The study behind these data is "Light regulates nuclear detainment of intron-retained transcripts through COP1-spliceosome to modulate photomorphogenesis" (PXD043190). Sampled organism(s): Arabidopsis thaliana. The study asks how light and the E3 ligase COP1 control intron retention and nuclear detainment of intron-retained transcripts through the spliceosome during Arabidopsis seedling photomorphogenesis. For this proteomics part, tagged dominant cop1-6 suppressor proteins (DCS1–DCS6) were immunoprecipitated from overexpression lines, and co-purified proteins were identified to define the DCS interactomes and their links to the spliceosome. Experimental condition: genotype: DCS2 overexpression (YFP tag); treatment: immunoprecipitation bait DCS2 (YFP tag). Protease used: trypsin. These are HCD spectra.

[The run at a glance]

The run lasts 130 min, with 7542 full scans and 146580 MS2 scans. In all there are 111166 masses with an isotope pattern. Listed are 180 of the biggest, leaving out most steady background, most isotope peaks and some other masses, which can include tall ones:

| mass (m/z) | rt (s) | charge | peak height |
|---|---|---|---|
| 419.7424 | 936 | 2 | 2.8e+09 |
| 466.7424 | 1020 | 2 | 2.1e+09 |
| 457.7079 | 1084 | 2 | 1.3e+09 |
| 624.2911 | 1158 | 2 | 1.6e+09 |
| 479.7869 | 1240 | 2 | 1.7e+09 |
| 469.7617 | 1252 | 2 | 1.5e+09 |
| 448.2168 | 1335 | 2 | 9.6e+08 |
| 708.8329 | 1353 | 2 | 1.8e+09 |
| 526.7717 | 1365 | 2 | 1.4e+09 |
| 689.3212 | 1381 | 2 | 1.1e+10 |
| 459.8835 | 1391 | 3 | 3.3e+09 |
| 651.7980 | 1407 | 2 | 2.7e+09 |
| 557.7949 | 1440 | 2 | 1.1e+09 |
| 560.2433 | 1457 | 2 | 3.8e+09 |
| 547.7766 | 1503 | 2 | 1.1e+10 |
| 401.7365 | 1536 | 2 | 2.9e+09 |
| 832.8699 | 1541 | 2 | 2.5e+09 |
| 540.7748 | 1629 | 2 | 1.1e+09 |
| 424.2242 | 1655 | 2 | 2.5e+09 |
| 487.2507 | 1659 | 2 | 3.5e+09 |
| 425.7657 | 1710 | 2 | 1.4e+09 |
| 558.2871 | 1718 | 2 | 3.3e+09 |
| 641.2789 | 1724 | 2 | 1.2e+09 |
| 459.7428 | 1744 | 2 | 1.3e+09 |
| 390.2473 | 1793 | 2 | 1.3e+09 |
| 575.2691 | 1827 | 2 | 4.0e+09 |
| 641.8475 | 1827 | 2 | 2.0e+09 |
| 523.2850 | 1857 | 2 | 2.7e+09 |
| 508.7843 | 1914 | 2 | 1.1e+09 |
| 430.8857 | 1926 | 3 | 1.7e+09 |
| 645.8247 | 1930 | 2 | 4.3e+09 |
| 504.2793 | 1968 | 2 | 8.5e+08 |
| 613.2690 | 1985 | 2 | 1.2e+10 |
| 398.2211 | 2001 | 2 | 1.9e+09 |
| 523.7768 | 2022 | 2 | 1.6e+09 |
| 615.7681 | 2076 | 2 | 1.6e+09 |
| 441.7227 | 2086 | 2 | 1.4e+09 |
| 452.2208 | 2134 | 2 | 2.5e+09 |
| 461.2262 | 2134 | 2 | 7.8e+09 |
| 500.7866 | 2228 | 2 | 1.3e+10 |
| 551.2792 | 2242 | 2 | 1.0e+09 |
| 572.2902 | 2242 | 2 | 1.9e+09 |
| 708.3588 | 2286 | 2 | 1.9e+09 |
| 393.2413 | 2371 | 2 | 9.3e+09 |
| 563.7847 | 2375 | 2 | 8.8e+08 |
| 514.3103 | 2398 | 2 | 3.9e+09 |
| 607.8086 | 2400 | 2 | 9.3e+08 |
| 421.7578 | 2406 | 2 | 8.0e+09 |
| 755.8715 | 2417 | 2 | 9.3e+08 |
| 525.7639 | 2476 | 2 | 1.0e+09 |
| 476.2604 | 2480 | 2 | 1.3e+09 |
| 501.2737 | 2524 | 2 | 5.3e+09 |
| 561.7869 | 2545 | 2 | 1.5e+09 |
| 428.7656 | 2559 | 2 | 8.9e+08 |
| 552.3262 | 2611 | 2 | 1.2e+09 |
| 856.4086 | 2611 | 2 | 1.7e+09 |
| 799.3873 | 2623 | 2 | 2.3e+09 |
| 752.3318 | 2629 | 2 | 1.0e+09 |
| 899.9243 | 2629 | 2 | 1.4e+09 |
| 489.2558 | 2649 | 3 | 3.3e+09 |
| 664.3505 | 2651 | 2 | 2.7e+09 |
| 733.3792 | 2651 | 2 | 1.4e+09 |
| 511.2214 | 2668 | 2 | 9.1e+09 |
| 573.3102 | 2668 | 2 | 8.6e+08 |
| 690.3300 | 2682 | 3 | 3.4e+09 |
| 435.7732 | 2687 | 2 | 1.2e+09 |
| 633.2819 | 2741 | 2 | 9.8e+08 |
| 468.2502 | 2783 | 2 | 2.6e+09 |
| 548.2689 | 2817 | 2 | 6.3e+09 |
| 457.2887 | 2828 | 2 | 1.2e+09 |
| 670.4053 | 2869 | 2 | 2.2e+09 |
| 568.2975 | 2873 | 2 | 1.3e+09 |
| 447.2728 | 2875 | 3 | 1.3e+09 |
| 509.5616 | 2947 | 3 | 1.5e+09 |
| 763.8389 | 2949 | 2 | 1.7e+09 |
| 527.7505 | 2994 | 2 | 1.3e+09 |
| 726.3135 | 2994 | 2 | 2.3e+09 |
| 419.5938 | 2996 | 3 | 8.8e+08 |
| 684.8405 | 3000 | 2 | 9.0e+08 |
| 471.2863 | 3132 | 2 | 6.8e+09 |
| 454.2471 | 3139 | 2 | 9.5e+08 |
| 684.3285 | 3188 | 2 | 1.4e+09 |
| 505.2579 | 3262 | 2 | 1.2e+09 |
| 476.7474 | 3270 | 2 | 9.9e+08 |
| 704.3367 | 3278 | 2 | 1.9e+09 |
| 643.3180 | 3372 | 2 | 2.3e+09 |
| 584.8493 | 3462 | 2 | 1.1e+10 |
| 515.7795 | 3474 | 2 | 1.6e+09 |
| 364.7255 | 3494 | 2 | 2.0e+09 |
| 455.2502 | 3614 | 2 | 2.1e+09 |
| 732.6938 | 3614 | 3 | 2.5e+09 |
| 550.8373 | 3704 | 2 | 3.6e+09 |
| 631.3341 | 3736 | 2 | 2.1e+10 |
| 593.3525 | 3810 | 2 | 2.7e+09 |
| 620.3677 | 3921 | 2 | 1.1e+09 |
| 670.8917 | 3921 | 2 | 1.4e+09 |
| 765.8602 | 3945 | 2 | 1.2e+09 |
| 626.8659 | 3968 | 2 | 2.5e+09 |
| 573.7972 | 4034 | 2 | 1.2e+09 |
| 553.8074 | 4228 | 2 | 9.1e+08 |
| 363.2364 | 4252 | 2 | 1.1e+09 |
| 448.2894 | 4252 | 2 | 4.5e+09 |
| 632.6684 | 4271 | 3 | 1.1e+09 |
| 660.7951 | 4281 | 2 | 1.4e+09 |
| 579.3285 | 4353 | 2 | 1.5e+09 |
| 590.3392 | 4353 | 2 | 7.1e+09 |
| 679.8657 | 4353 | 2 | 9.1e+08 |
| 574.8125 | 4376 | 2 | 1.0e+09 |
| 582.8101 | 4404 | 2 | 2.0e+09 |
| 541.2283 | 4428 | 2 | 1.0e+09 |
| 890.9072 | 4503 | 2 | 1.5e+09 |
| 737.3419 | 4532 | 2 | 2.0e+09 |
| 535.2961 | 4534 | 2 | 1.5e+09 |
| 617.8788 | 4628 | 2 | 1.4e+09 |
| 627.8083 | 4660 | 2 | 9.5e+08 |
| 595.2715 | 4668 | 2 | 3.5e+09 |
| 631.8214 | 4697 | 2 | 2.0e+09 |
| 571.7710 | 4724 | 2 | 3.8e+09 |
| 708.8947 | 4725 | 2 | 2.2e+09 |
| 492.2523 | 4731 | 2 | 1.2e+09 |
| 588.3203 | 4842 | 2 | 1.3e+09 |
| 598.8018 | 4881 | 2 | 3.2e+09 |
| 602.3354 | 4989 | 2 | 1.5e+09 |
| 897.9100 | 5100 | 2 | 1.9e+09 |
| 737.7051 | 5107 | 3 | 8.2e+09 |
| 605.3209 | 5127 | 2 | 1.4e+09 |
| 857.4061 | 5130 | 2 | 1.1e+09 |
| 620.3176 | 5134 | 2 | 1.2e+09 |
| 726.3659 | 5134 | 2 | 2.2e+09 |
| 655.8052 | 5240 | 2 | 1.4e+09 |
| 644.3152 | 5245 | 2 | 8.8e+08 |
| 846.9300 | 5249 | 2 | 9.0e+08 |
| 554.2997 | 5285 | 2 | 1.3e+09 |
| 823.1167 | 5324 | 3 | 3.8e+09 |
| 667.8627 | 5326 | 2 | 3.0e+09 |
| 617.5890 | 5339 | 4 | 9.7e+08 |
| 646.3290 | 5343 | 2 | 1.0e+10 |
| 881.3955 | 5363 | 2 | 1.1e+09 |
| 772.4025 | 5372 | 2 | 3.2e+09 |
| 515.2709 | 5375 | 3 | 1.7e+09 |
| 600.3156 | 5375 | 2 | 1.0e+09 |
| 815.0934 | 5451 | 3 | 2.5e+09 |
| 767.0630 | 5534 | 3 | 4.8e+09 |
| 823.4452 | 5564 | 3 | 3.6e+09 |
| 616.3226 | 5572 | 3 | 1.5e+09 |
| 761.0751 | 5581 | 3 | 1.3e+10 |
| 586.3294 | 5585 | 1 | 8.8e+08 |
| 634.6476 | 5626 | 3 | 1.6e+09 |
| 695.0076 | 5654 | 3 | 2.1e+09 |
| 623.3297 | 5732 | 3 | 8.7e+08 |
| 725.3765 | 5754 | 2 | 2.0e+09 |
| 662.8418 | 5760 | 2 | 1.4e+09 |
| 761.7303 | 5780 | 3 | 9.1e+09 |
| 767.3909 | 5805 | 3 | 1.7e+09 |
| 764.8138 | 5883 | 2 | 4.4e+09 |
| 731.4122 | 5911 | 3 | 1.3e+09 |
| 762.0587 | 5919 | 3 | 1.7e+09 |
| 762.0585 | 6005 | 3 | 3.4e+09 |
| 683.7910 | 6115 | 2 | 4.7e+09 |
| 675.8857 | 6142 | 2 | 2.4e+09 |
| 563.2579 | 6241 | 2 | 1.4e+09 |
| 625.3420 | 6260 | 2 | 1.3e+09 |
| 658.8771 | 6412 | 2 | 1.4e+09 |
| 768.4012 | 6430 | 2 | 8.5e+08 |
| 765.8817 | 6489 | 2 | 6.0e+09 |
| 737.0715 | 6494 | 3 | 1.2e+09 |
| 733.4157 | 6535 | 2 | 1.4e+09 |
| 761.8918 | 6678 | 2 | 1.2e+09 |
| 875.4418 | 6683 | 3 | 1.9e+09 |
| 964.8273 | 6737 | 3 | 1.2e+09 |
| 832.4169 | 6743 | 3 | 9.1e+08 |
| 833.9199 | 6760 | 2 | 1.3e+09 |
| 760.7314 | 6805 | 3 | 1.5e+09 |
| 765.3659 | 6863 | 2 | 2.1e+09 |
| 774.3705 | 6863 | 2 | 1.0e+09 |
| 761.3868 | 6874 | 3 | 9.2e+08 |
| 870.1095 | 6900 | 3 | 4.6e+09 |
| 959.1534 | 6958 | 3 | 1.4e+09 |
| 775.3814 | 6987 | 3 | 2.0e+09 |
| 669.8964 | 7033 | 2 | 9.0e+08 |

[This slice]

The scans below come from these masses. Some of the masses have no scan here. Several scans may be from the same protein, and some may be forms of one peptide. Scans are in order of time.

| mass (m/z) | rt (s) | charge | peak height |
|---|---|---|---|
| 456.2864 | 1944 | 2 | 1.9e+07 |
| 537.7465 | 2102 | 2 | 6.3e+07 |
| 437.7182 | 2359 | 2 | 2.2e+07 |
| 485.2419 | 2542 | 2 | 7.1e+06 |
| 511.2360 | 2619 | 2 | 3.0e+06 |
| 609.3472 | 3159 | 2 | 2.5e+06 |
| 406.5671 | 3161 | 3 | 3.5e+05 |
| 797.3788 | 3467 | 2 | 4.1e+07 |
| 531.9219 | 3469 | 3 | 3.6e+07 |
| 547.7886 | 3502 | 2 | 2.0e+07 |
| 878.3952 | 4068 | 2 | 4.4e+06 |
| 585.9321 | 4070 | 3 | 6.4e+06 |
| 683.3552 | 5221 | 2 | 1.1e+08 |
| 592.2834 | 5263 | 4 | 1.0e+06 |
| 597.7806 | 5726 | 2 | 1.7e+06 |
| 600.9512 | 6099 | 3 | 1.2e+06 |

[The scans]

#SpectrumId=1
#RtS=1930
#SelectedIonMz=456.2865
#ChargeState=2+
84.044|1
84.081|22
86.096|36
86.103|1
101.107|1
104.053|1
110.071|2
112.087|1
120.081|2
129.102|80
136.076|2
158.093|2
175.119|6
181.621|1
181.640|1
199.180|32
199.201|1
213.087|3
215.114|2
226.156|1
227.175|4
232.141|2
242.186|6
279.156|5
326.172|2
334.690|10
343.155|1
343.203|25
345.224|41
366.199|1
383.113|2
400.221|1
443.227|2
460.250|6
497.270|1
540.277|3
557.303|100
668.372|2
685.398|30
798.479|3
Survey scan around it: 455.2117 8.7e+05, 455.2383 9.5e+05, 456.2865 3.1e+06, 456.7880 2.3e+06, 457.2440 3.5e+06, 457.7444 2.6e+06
Possible peptides:
* LIKPDLGR (0.99)
From: Asparagine synthetase [glutamine-hydrolyzing] 2 (ASN2, Q9LV77)
Annotation:
mz,ion
84.081,immonium K-NH3
86.096,immonium L/I
101.107,immonium K
112.087,immonium R-NH3
158.093,y1-NH3
175.119,y1
199.180,a2
213.087,int. PD
215.114,y2-NH3
226.156,int. KP
227.175,b2
232.141,y2
242.186,int. IK
279.156,y5 2+
326.172,int. PDL
334.690,y6-NH3 2+
343.203,y6 2+
345.224,y3
443.227,y4-NH3
460.250,y4
540.277,y5-NH3
557.303,y5
668.372,y6-NH3
685.398,y6
798.479,y7

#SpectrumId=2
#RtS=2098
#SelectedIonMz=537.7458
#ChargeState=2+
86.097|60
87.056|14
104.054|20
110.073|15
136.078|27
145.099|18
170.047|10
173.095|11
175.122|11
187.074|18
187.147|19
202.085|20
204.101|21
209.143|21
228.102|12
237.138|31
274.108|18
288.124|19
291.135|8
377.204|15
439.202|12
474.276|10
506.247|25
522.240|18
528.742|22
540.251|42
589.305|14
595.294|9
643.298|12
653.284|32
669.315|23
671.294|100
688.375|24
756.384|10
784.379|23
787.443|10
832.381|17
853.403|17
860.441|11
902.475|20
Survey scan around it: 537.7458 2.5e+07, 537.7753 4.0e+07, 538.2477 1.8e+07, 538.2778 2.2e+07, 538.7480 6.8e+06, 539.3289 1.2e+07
Possible peptides:
* HVSDTMLSNA (0.99)
From: Asparagine synthetase [glutamine-hydrolyzing] 2 (ASN2, Q9LV77)
Annotation:
mz,ion
86.097,immonium L/I
87.056,immonium N
104.054,immonium M
110.073,immonium H
187.074,y2-NH3
202.085,int. SN
204.101,y2
209.143,a2
237.138,b2
274.108,y3-NH3
291.135,y3
439.202,b4
522.240,b5-H2O
540.251,b5
643.298,a6
653.284,b6-H2O
671.294,b6
756.384,a7
784.379,b7
853.403,b8-H2O

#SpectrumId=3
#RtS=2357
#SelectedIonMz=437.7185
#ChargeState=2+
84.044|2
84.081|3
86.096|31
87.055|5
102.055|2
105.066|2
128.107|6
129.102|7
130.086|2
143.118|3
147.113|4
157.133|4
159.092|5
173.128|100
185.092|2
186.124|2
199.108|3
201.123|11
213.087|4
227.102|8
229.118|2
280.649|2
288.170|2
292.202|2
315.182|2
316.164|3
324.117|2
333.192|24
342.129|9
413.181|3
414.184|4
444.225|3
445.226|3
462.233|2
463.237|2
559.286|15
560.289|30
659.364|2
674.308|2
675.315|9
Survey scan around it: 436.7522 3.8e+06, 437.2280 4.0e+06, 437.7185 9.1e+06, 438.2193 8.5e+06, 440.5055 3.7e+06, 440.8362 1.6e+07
Possible peptides:
* SIDPEWK (0.99)
From: Asparagine synthetase [glutamine-hydrolyzing] 2 (ASN2, Q9LV77) (or a close relative)
Annotation:
mz,ion
84.044,immonium E-H2O
84.081,immonium K-NH3
86.096,immonium L/I
102.055,immonium E
129.102,y1-H2O
130.086,y1-NH3
147.113,y1
159.092,immonium W
173.128,a2
185.092,int. DP-CO
199.108,int. PE-CO
201.123,b2
213.087,int. DP
227.102,int. PE
229.118,int. ID
315.182,y2-H2O
316.164,y2-NH3
324.117,int. DPE-H2O
333.192,y2
342.129,int. DPE
413.181,int. PEW
444.225,y3-H2O
462.233,y3
559.286,y4
674.308,y5

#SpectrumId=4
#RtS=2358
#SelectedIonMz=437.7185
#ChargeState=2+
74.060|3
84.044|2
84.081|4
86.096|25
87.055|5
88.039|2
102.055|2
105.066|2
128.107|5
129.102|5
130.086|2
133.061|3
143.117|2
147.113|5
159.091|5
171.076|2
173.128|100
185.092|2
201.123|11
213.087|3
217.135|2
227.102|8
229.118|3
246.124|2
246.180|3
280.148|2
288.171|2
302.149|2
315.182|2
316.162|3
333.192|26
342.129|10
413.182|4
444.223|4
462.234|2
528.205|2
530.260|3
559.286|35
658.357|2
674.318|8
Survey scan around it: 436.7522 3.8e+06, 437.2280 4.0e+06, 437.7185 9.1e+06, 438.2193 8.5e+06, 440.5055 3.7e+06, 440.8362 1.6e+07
Same precursor as scan 3 and at about the same time. Recurring here: that scan's b2, y1, y2, y3, y4 and y5.
Possible peptides:
* SIDPEWK (0.99)
From: Asparagine synthetase [glutamine-hydrolyzing] 2 (ASN2, Q9LV77) (or a close relative)
Annotation:
mz,ion
84.044,immonium E-H2O
84.081,immonium K-NH3
86.096,immonium L/I
88.039,immonium D
102.055,immonium E
129.102,y1-H2O
130.086,y1-NH3
147.113,y1
159.091,immonium W
173.128,a2
185.092,int. DP-CO
201.123,b2
213.087,int. DP
227.102,int. PE
229.118,int. ID
280.148,y4 2+
315.182,y2-H2O
316.162,y2-NH3
333.192,y2
342.129,int. DPE
413.182,int. PEW
444.223,y3-H2O
462.234,y3
528.205,int. DPEW
559.286,y4
674.318,y5

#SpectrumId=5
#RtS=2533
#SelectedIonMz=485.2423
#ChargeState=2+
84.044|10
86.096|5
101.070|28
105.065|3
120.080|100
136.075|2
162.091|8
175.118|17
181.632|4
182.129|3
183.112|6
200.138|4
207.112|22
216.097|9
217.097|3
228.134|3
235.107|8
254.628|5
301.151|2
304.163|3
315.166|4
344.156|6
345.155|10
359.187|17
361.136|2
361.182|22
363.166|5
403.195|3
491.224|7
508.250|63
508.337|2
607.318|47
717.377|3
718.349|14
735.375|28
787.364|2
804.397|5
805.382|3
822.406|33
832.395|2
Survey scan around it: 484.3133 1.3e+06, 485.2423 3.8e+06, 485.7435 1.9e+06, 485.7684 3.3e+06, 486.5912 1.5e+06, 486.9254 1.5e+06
Possible peptides:
* FSQVFGER (0.99)
From: Serine/threonine protein phosphatase 2A 55 kDa regulatory subunit B alpha isoform (PP2AB1, Q38821) (or a close relative)
Annotation:
mz,ion
84.044,immonium E-H2O
101.070,immonium Q
120.080,immonium F
175.118,y1
200.138,int. QV-CO
207.112,a2
216.097,int. SQ
217.097,b2-H2O
228.134,int. QV
235.107,b2
254.628,y4 2+
304.163,y2
315.166,int. SQV
344.156,y3-NH3
345.155,b3-H2O
359.187,y6-H2O 2+
361.182,y3
363.166,b3
403.195,y7-NH3 2+
491.224,y4-NH3
508.250,y4
607.318,y5
718.349,y6-NH3
735.375,y6
804.397,y7-H2O
805.382,y7-NH3
822.406,y7

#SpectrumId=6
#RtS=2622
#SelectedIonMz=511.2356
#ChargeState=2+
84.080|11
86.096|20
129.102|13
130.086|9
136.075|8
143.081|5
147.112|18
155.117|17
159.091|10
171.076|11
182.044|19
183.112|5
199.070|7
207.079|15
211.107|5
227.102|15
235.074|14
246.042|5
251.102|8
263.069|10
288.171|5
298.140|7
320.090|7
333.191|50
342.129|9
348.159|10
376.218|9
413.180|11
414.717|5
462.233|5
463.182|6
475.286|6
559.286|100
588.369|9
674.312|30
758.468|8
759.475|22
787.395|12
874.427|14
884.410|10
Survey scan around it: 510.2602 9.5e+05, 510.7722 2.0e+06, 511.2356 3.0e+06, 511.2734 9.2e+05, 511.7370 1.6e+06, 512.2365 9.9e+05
Against scan 3, this peptide measures about 147.03 Da heavier. Shared peaks include scan 3's y1, y2, y3, y4 and y5. Shifted by that mass: scan 3's b2 to 348.159 (b3 here).
Possible peptides:
* M[+15.9949]SIDPEWK (0.99)
From: Asparagine synthetase [glutamine-hydrolyzing] 2 (ASN2, Q9LV77) (or a close relative)
Annotation:
mz,ion
84.080,immonium K-NH3
86.096,immonium L/I
129.102,y1-H2O
130.086,y1-NH3
147.112,y1
159.091,immonium W
171.076,b2-CH4SO
207.079,a2
227.102,int. PE
235.074,b2
333.191,y2
342.129,int. DPE
348.159,b3
413.180,int. PEW
462.233,y3
463.182,b4
559.286,y4
674.312,y5
787.395,y6
874.427,y7

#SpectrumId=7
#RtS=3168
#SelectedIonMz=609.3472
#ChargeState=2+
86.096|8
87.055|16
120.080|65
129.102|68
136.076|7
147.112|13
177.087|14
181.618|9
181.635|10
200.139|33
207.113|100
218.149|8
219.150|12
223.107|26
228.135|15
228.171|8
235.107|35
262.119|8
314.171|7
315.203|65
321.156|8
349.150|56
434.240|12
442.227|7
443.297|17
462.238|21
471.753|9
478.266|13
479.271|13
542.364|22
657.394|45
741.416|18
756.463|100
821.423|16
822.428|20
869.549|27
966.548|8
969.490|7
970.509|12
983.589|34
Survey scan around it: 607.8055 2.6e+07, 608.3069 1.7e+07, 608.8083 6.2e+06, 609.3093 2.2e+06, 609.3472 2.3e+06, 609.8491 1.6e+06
Possible peptides:
* SFNIVDVKPAK (0.99)
From: Serine/threonine protein phosphatase 2A 55 kDa regulatory subunit B alpha isoform (PP2AB1, Q38821)
Annotation:
mz,ion
86.096,immonium L/I
87.055,immonium N
120.080,immonium F
129.102,y1-H2O
147.112,y1
200.139,y2-H2O
207.113,a2
218.149,y2
228.135,int. NI
228.171,int. VK
235.107,b2
262.119,int. FN
314.171,int. VDV
315.203,y3
321.156,a3
349.150,b3
434.240,a4
442.227,int. NIVD
443.297,y4
462.238,b4
542.364,y5
657.394,y6
756.463,y7
869.549,y8
983.589,y9

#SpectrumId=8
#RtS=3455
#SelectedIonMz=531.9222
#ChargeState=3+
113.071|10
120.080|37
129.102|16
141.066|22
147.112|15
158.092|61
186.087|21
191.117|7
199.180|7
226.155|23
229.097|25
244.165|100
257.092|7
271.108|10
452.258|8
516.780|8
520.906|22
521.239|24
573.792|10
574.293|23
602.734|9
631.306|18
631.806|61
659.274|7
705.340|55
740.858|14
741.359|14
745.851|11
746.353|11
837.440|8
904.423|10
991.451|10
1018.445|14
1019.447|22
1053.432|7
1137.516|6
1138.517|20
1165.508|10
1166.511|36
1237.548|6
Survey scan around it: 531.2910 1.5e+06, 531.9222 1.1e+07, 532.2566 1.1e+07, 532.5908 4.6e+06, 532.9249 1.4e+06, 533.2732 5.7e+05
Possible peptides:
* NAFDDEERPYLPK (0.90)
From: Asparagine synthetase [glutamine-hydrolyzing] 2 (ASN2, Q9LV77)
Annotation:
mz,ion
120.080,immonium F
129.102,y1-H2O
147.112,y1
158.092,a2
186.087,b2
226.155,y2-H2O
244.165,y2
573.792,y9 2+
631.306,y10 2+

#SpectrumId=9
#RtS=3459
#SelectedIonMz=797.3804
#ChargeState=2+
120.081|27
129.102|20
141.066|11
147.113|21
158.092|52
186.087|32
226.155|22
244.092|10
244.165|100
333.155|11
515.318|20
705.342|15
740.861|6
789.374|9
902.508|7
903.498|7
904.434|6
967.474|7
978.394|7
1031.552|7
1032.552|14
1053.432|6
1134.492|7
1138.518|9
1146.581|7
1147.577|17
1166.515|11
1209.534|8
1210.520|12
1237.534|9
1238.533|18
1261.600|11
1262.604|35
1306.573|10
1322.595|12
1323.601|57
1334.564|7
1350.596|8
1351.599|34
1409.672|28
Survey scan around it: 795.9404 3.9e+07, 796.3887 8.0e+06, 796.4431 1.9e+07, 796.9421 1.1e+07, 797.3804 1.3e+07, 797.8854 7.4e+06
Same neutral mass as scan 8, at another charge and at about the same time. The peaks in common include that scan's b2, y1 and y2.
Possible peptides:
* NAFDDEERPYLPK (0.99)
From: Asparagine synthetase [glutamine-hydrolyzing] 2 (ASN2, Q9LV77)
Annotation:
mz,ion
120.081,immonium F
129.102,y1-H2O
147.113,y1
158.092,a2
186.087,b2
226.155,y2-H2O
244.165,y2
333.155,b3
902.508,y7
1031.552,y8
1146.581,y9
1261.600,y10
1322.595,a11
1350.596,b11

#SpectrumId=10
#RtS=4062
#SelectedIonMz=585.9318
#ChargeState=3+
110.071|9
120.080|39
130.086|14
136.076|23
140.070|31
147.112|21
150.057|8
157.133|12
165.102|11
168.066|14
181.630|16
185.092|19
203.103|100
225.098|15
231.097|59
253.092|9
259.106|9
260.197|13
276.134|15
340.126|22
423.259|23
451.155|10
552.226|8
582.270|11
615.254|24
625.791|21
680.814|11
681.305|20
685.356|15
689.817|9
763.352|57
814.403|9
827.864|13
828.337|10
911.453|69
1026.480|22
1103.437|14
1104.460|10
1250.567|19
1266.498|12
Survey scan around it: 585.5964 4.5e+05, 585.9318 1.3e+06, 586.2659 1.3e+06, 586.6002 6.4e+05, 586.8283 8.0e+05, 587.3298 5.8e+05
Possible peptides:
* TEFQSHDPEFDYLK (0.99)
From: Serine/threonine protein phosphatase 2A 55 kDa regulatory subunit B alpha isoform (PP2AB1, Q38821)
Annotation:
mz,ion
110.071,immonium H
120.080,immonium F
130.086,y1-NH3
136.076,immonium Y
147.112,y1
203.103,a2
225.098,int. SH
231.097,b2
253.092,int. HD
260.197,y2
276.134,int. FQ
340.126,int. SHD
423.259,y3
582.270,y9 2+
625.791,y10 2+
680.814,y11-H2O 2+
681.305,y11-NH3 2+
685.356,y5
689.817,y11 2+
763.352,y12 2+
814.403,y6
827.864,y13 2+
911.453,y7
1026.480,y8
1250.567,y10

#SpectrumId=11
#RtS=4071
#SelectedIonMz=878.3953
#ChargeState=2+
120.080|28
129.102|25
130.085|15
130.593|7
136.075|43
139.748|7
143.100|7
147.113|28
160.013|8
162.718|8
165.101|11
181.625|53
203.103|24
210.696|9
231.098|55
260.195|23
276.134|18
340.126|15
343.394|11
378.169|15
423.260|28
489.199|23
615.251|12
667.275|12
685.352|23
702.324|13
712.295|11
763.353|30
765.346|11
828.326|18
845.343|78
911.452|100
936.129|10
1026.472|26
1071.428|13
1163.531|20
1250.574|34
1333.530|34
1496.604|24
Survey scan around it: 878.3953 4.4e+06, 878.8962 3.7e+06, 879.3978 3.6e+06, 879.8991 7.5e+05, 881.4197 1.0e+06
Same neutral mass as scan 10, in a different charge state and at about the same time. Recurring here: scan 10's y1, y2, y3, y5, y7, y8, y10 and y12 2+.
Possible peptides:
* TEFQSHDPEFDYLK (0.99)
From: Serine/threonine protein phosphatase 2A 55 kDa regulatory subunit B alpha isoform (PP2AB1, Q38821)
Annotation:
mz,ion
120.080,immonium F
129.102,y1-H2O
130.085,y1-NH3
136.075,immonium Y
147.113,y1
203.103,a2
231.098,b2
260.195,y2
276.134,int. FQ
340.126,int. SHD
378.169,b3
423.260,y3
489.199,b4-NH3
667.275,b11 2+
685.352,y5
712.295,b6-H2O
763.353,y12 2+
765.346,int. PEFDYL
828.326,b7-NH3
845.343,b7
911.452,y7
1026.472,y8
1071.428,b9
1163.531,y9
1250.574,y10
1333.530,b11
1496.604,b12

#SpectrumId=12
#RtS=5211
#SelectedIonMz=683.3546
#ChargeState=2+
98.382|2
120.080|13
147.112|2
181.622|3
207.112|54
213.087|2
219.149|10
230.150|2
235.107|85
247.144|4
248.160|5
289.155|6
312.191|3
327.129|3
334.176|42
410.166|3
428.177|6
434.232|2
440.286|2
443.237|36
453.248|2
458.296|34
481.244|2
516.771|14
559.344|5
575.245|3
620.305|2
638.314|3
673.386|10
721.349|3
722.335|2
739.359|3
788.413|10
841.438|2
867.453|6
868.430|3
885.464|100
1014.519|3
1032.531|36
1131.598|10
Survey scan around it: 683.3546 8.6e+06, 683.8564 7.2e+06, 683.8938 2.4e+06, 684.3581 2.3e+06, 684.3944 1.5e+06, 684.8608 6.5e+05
Possible peptides:
* SFVFPDNTPLTK (0.99)
From: Asparagine synthetase [glutamine-hydrolyzing] 2 (ASN2, Q9LV77) (or a close relative)
Annotation:
mz,ion
120.080,immonium F
147.112,y1
207.112,a2
213.087,int. PD
219.149,int. FV-CO
230.150,y2-H2O
235.107,b2
247.144,int. FV
248.160,y2
312.191,int. TPL
327.129,int. PDN
334.176,b3
428.177,int. PDNT
434.232,y8-H2O 2+
440.286,y4-H2O
443.237,y8 2+
453.248,a4
458.296,y4
481.244,b4
516.771,y9 2+
559.344,y5
638.314,int. PDNTPL
673.386,y6
788.413,y7
867.453,y8-H2O
885.464,y8
1014.519,y9-H2O
1032.531,y9
1131.598,y10

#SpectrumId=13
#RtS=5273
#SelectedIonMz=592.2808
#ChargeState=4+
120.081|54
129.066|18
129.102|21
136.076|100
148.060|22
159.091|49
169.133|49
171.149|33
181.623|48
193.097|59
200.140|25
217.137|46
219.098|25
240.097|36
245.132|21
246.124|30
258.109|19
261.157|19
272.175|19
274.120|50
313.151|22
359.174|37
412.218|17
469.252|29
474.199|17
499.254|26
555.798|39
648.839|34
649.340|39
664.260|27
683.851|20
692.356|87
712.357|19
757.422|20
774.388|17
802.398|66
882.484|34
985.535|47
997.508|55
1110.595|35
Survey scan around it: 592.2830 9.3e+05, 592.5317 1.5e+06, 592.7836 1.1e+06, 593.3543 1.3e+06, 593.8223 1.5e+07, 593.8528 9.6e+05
Possible peptides:
* EQFSDGVGYSWIDGLKDHANK (0.99)
From: Asparagine synthetase [glutamine-hydrolyzing] 2 (ASN2, Q9LV77) (or a close relative)
Annotation:
mz,ion
120.081,immonium F
129.102,y1-H2O
136.076,immonium Y
159.091,immonium W
240.097,b2-H2O
246.124,int. SW-CO
258.109,b2
261.157,y2
274.120,int. SW
469.252,y4
474.199,b4-H2O
499.254,y9 2+
555.798,y10 2+
648.839,y11 2+
649.340,y11 2+ 13C
664.260,b6
683.851,y12-NH3 2+
692.356,y12 2+
802.398,y14 2+
882.484,y8
997.508,y9
1110.595,y10

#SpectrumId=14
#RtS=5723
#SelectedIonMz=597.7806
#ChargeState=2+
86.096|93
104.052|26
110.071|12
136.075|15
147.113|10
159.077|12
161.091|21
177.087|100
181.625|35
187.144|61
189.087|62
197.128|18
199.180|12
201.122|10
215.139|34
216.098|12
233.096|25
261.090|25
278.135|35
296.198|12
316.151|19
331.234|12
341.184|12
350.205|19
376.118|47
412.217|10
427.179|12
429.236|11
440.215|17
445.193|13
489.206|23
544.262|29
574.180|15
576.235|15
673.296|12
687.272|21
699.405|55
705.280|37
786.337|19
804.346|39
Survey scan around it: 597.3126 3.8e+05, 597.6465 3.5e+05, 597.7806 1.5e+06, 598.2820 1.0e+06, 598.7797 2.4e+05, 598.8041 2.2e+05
Possible peptides:
* MEDLSEVITSA (0.99)
From: Serine/threonine protein phosphatase 2A 55 kDa regulatory subunit B alpha isoform (PP2AB1, Q38821)
Annotation:
mz,ion
86.096,immonium L/I
104.052,immonium M
159.077,y2-H2O
161.091,int. TS-CO
177.087,y2
187.144,int. IT-CO
189.087,int. TS
197.128,int. IT-H2O
201.122,int. LS
215.139,int. IT
233.096,a2
261.090,b2
278.135,y3
316.151,int. DLS
376.118,b3
429.236,int. LSEV
445.193,int. EDLS
489.206,b4
576.235,b5
687.272,b6-H2O
705.280,b6
786.337,b7-H2O
804.346,b7

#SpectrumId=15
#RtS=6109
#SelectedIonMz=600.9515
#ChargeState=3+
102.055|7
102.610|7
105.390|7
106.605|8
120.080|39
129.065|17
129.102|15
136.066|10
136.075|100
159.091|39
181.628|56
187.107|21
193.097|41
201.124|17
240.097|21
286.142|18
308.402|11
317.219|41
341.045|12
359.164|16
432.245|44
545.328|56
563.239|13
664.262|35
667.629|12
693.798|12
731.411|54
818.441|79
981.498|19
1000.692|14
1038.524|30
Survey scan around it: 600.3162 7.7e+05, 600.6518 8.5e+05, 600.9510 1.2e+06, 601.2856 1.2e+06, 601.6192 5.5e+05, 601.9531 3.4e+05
Compared with scan 13, this peptide measures about 565.26 Da lighter. Shared peaks include scan 13's b6. Shifted by that mass: that scan's y8 to 317.219 (y3 here), y9 to 432.245 (y4 here), y10 to 545.328 (y5 here).
Possible peptides:
* EQFSDGVGYSWIDGLK (0.99)
From: Asparagine synthetase [glutamine-hydrolyzing] 2 (ASN2, Q9LV77) (or a close relative)
Annotation:
mz,ion
102.055,a1
120.080,immonium F
129.102,y1-H2O
136.075,immonium Y
159.091,immonium W
240.097,b2-H2O
286.142,int. IDG
317.219,y3
432.245,y4
545.328,y5
664.262,b6
731.411,y6
818.441,y7
981.498,y8
1038.524,y9

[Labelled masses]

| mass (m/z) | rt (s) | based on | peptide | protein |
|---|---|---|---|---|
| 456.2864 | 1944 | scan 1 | LIKPDLGR | ASN2 |
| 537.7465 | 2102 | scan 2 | HVSDTMLSNA | ASN2 |
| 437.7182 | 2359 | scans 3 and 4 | SIDPEWK | ASN2 (or a close relative) |
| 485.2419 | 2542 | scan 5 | FSQVFGER | PP2AB1 (or a close relative) |
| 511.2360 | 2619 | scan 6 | M[+15.9949]SIDPEWK | ASN2 (or a close relative) |
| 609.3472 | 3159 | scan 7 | SFNIVDVKPAK | PP2AB1 |
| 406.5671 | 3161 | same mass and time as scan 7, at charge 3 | SFNIVDVKPAK | PP2AB1 |
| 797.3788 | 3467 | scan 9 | NAFDDEERPYLPK | ASN2 |
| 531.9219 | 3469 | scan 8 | NAFDDEERPYLPK | ASN2 |
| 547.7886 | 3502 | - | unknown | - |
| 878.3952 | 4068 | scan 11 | TEFQSHDPEFDYLK | PP2AB1 |
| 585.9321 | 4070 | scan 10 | TEFQSHDPEFDYLK | PP2AB1 |
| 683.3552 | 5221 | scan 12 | SFVFPDNTPLTK | ASN2 (or a close relative) |
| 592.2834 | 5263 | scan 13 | EQFSDGVGYSWIDGLKDHANK | ASN2 (or a close relative) |
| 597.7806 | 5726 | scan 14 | MEDLSEVITSA | PP2AB1 |
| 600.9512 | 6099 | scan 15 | EQFSDGVGYSWIDGLK | ASN2 (or a close relative) |

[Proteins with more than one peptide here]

- Scans 1, 2, 3, 4, 6, 8, 9, 12, 13 and 15: 8 peptides of Asparagine synthetase [glutamine-hydrolyzing] 2 (ASN2, Q9LV77). These scans cover residues 408-423, 431-443 and 451-493 of its 578 residues. 5 of the peptides could also come from a close relative.
- Scans 5, 7, 10, 11 and 14: 4 peptides of Serine/threonine protein phosphatase 2A 55 kDa regulatory subunit B alpha isoform (PP2AB1, Q38821). These scans cover residues 22-29, 96-109 and 268-289 of its 513 residues. 1 of the peptides could also come from a close relative.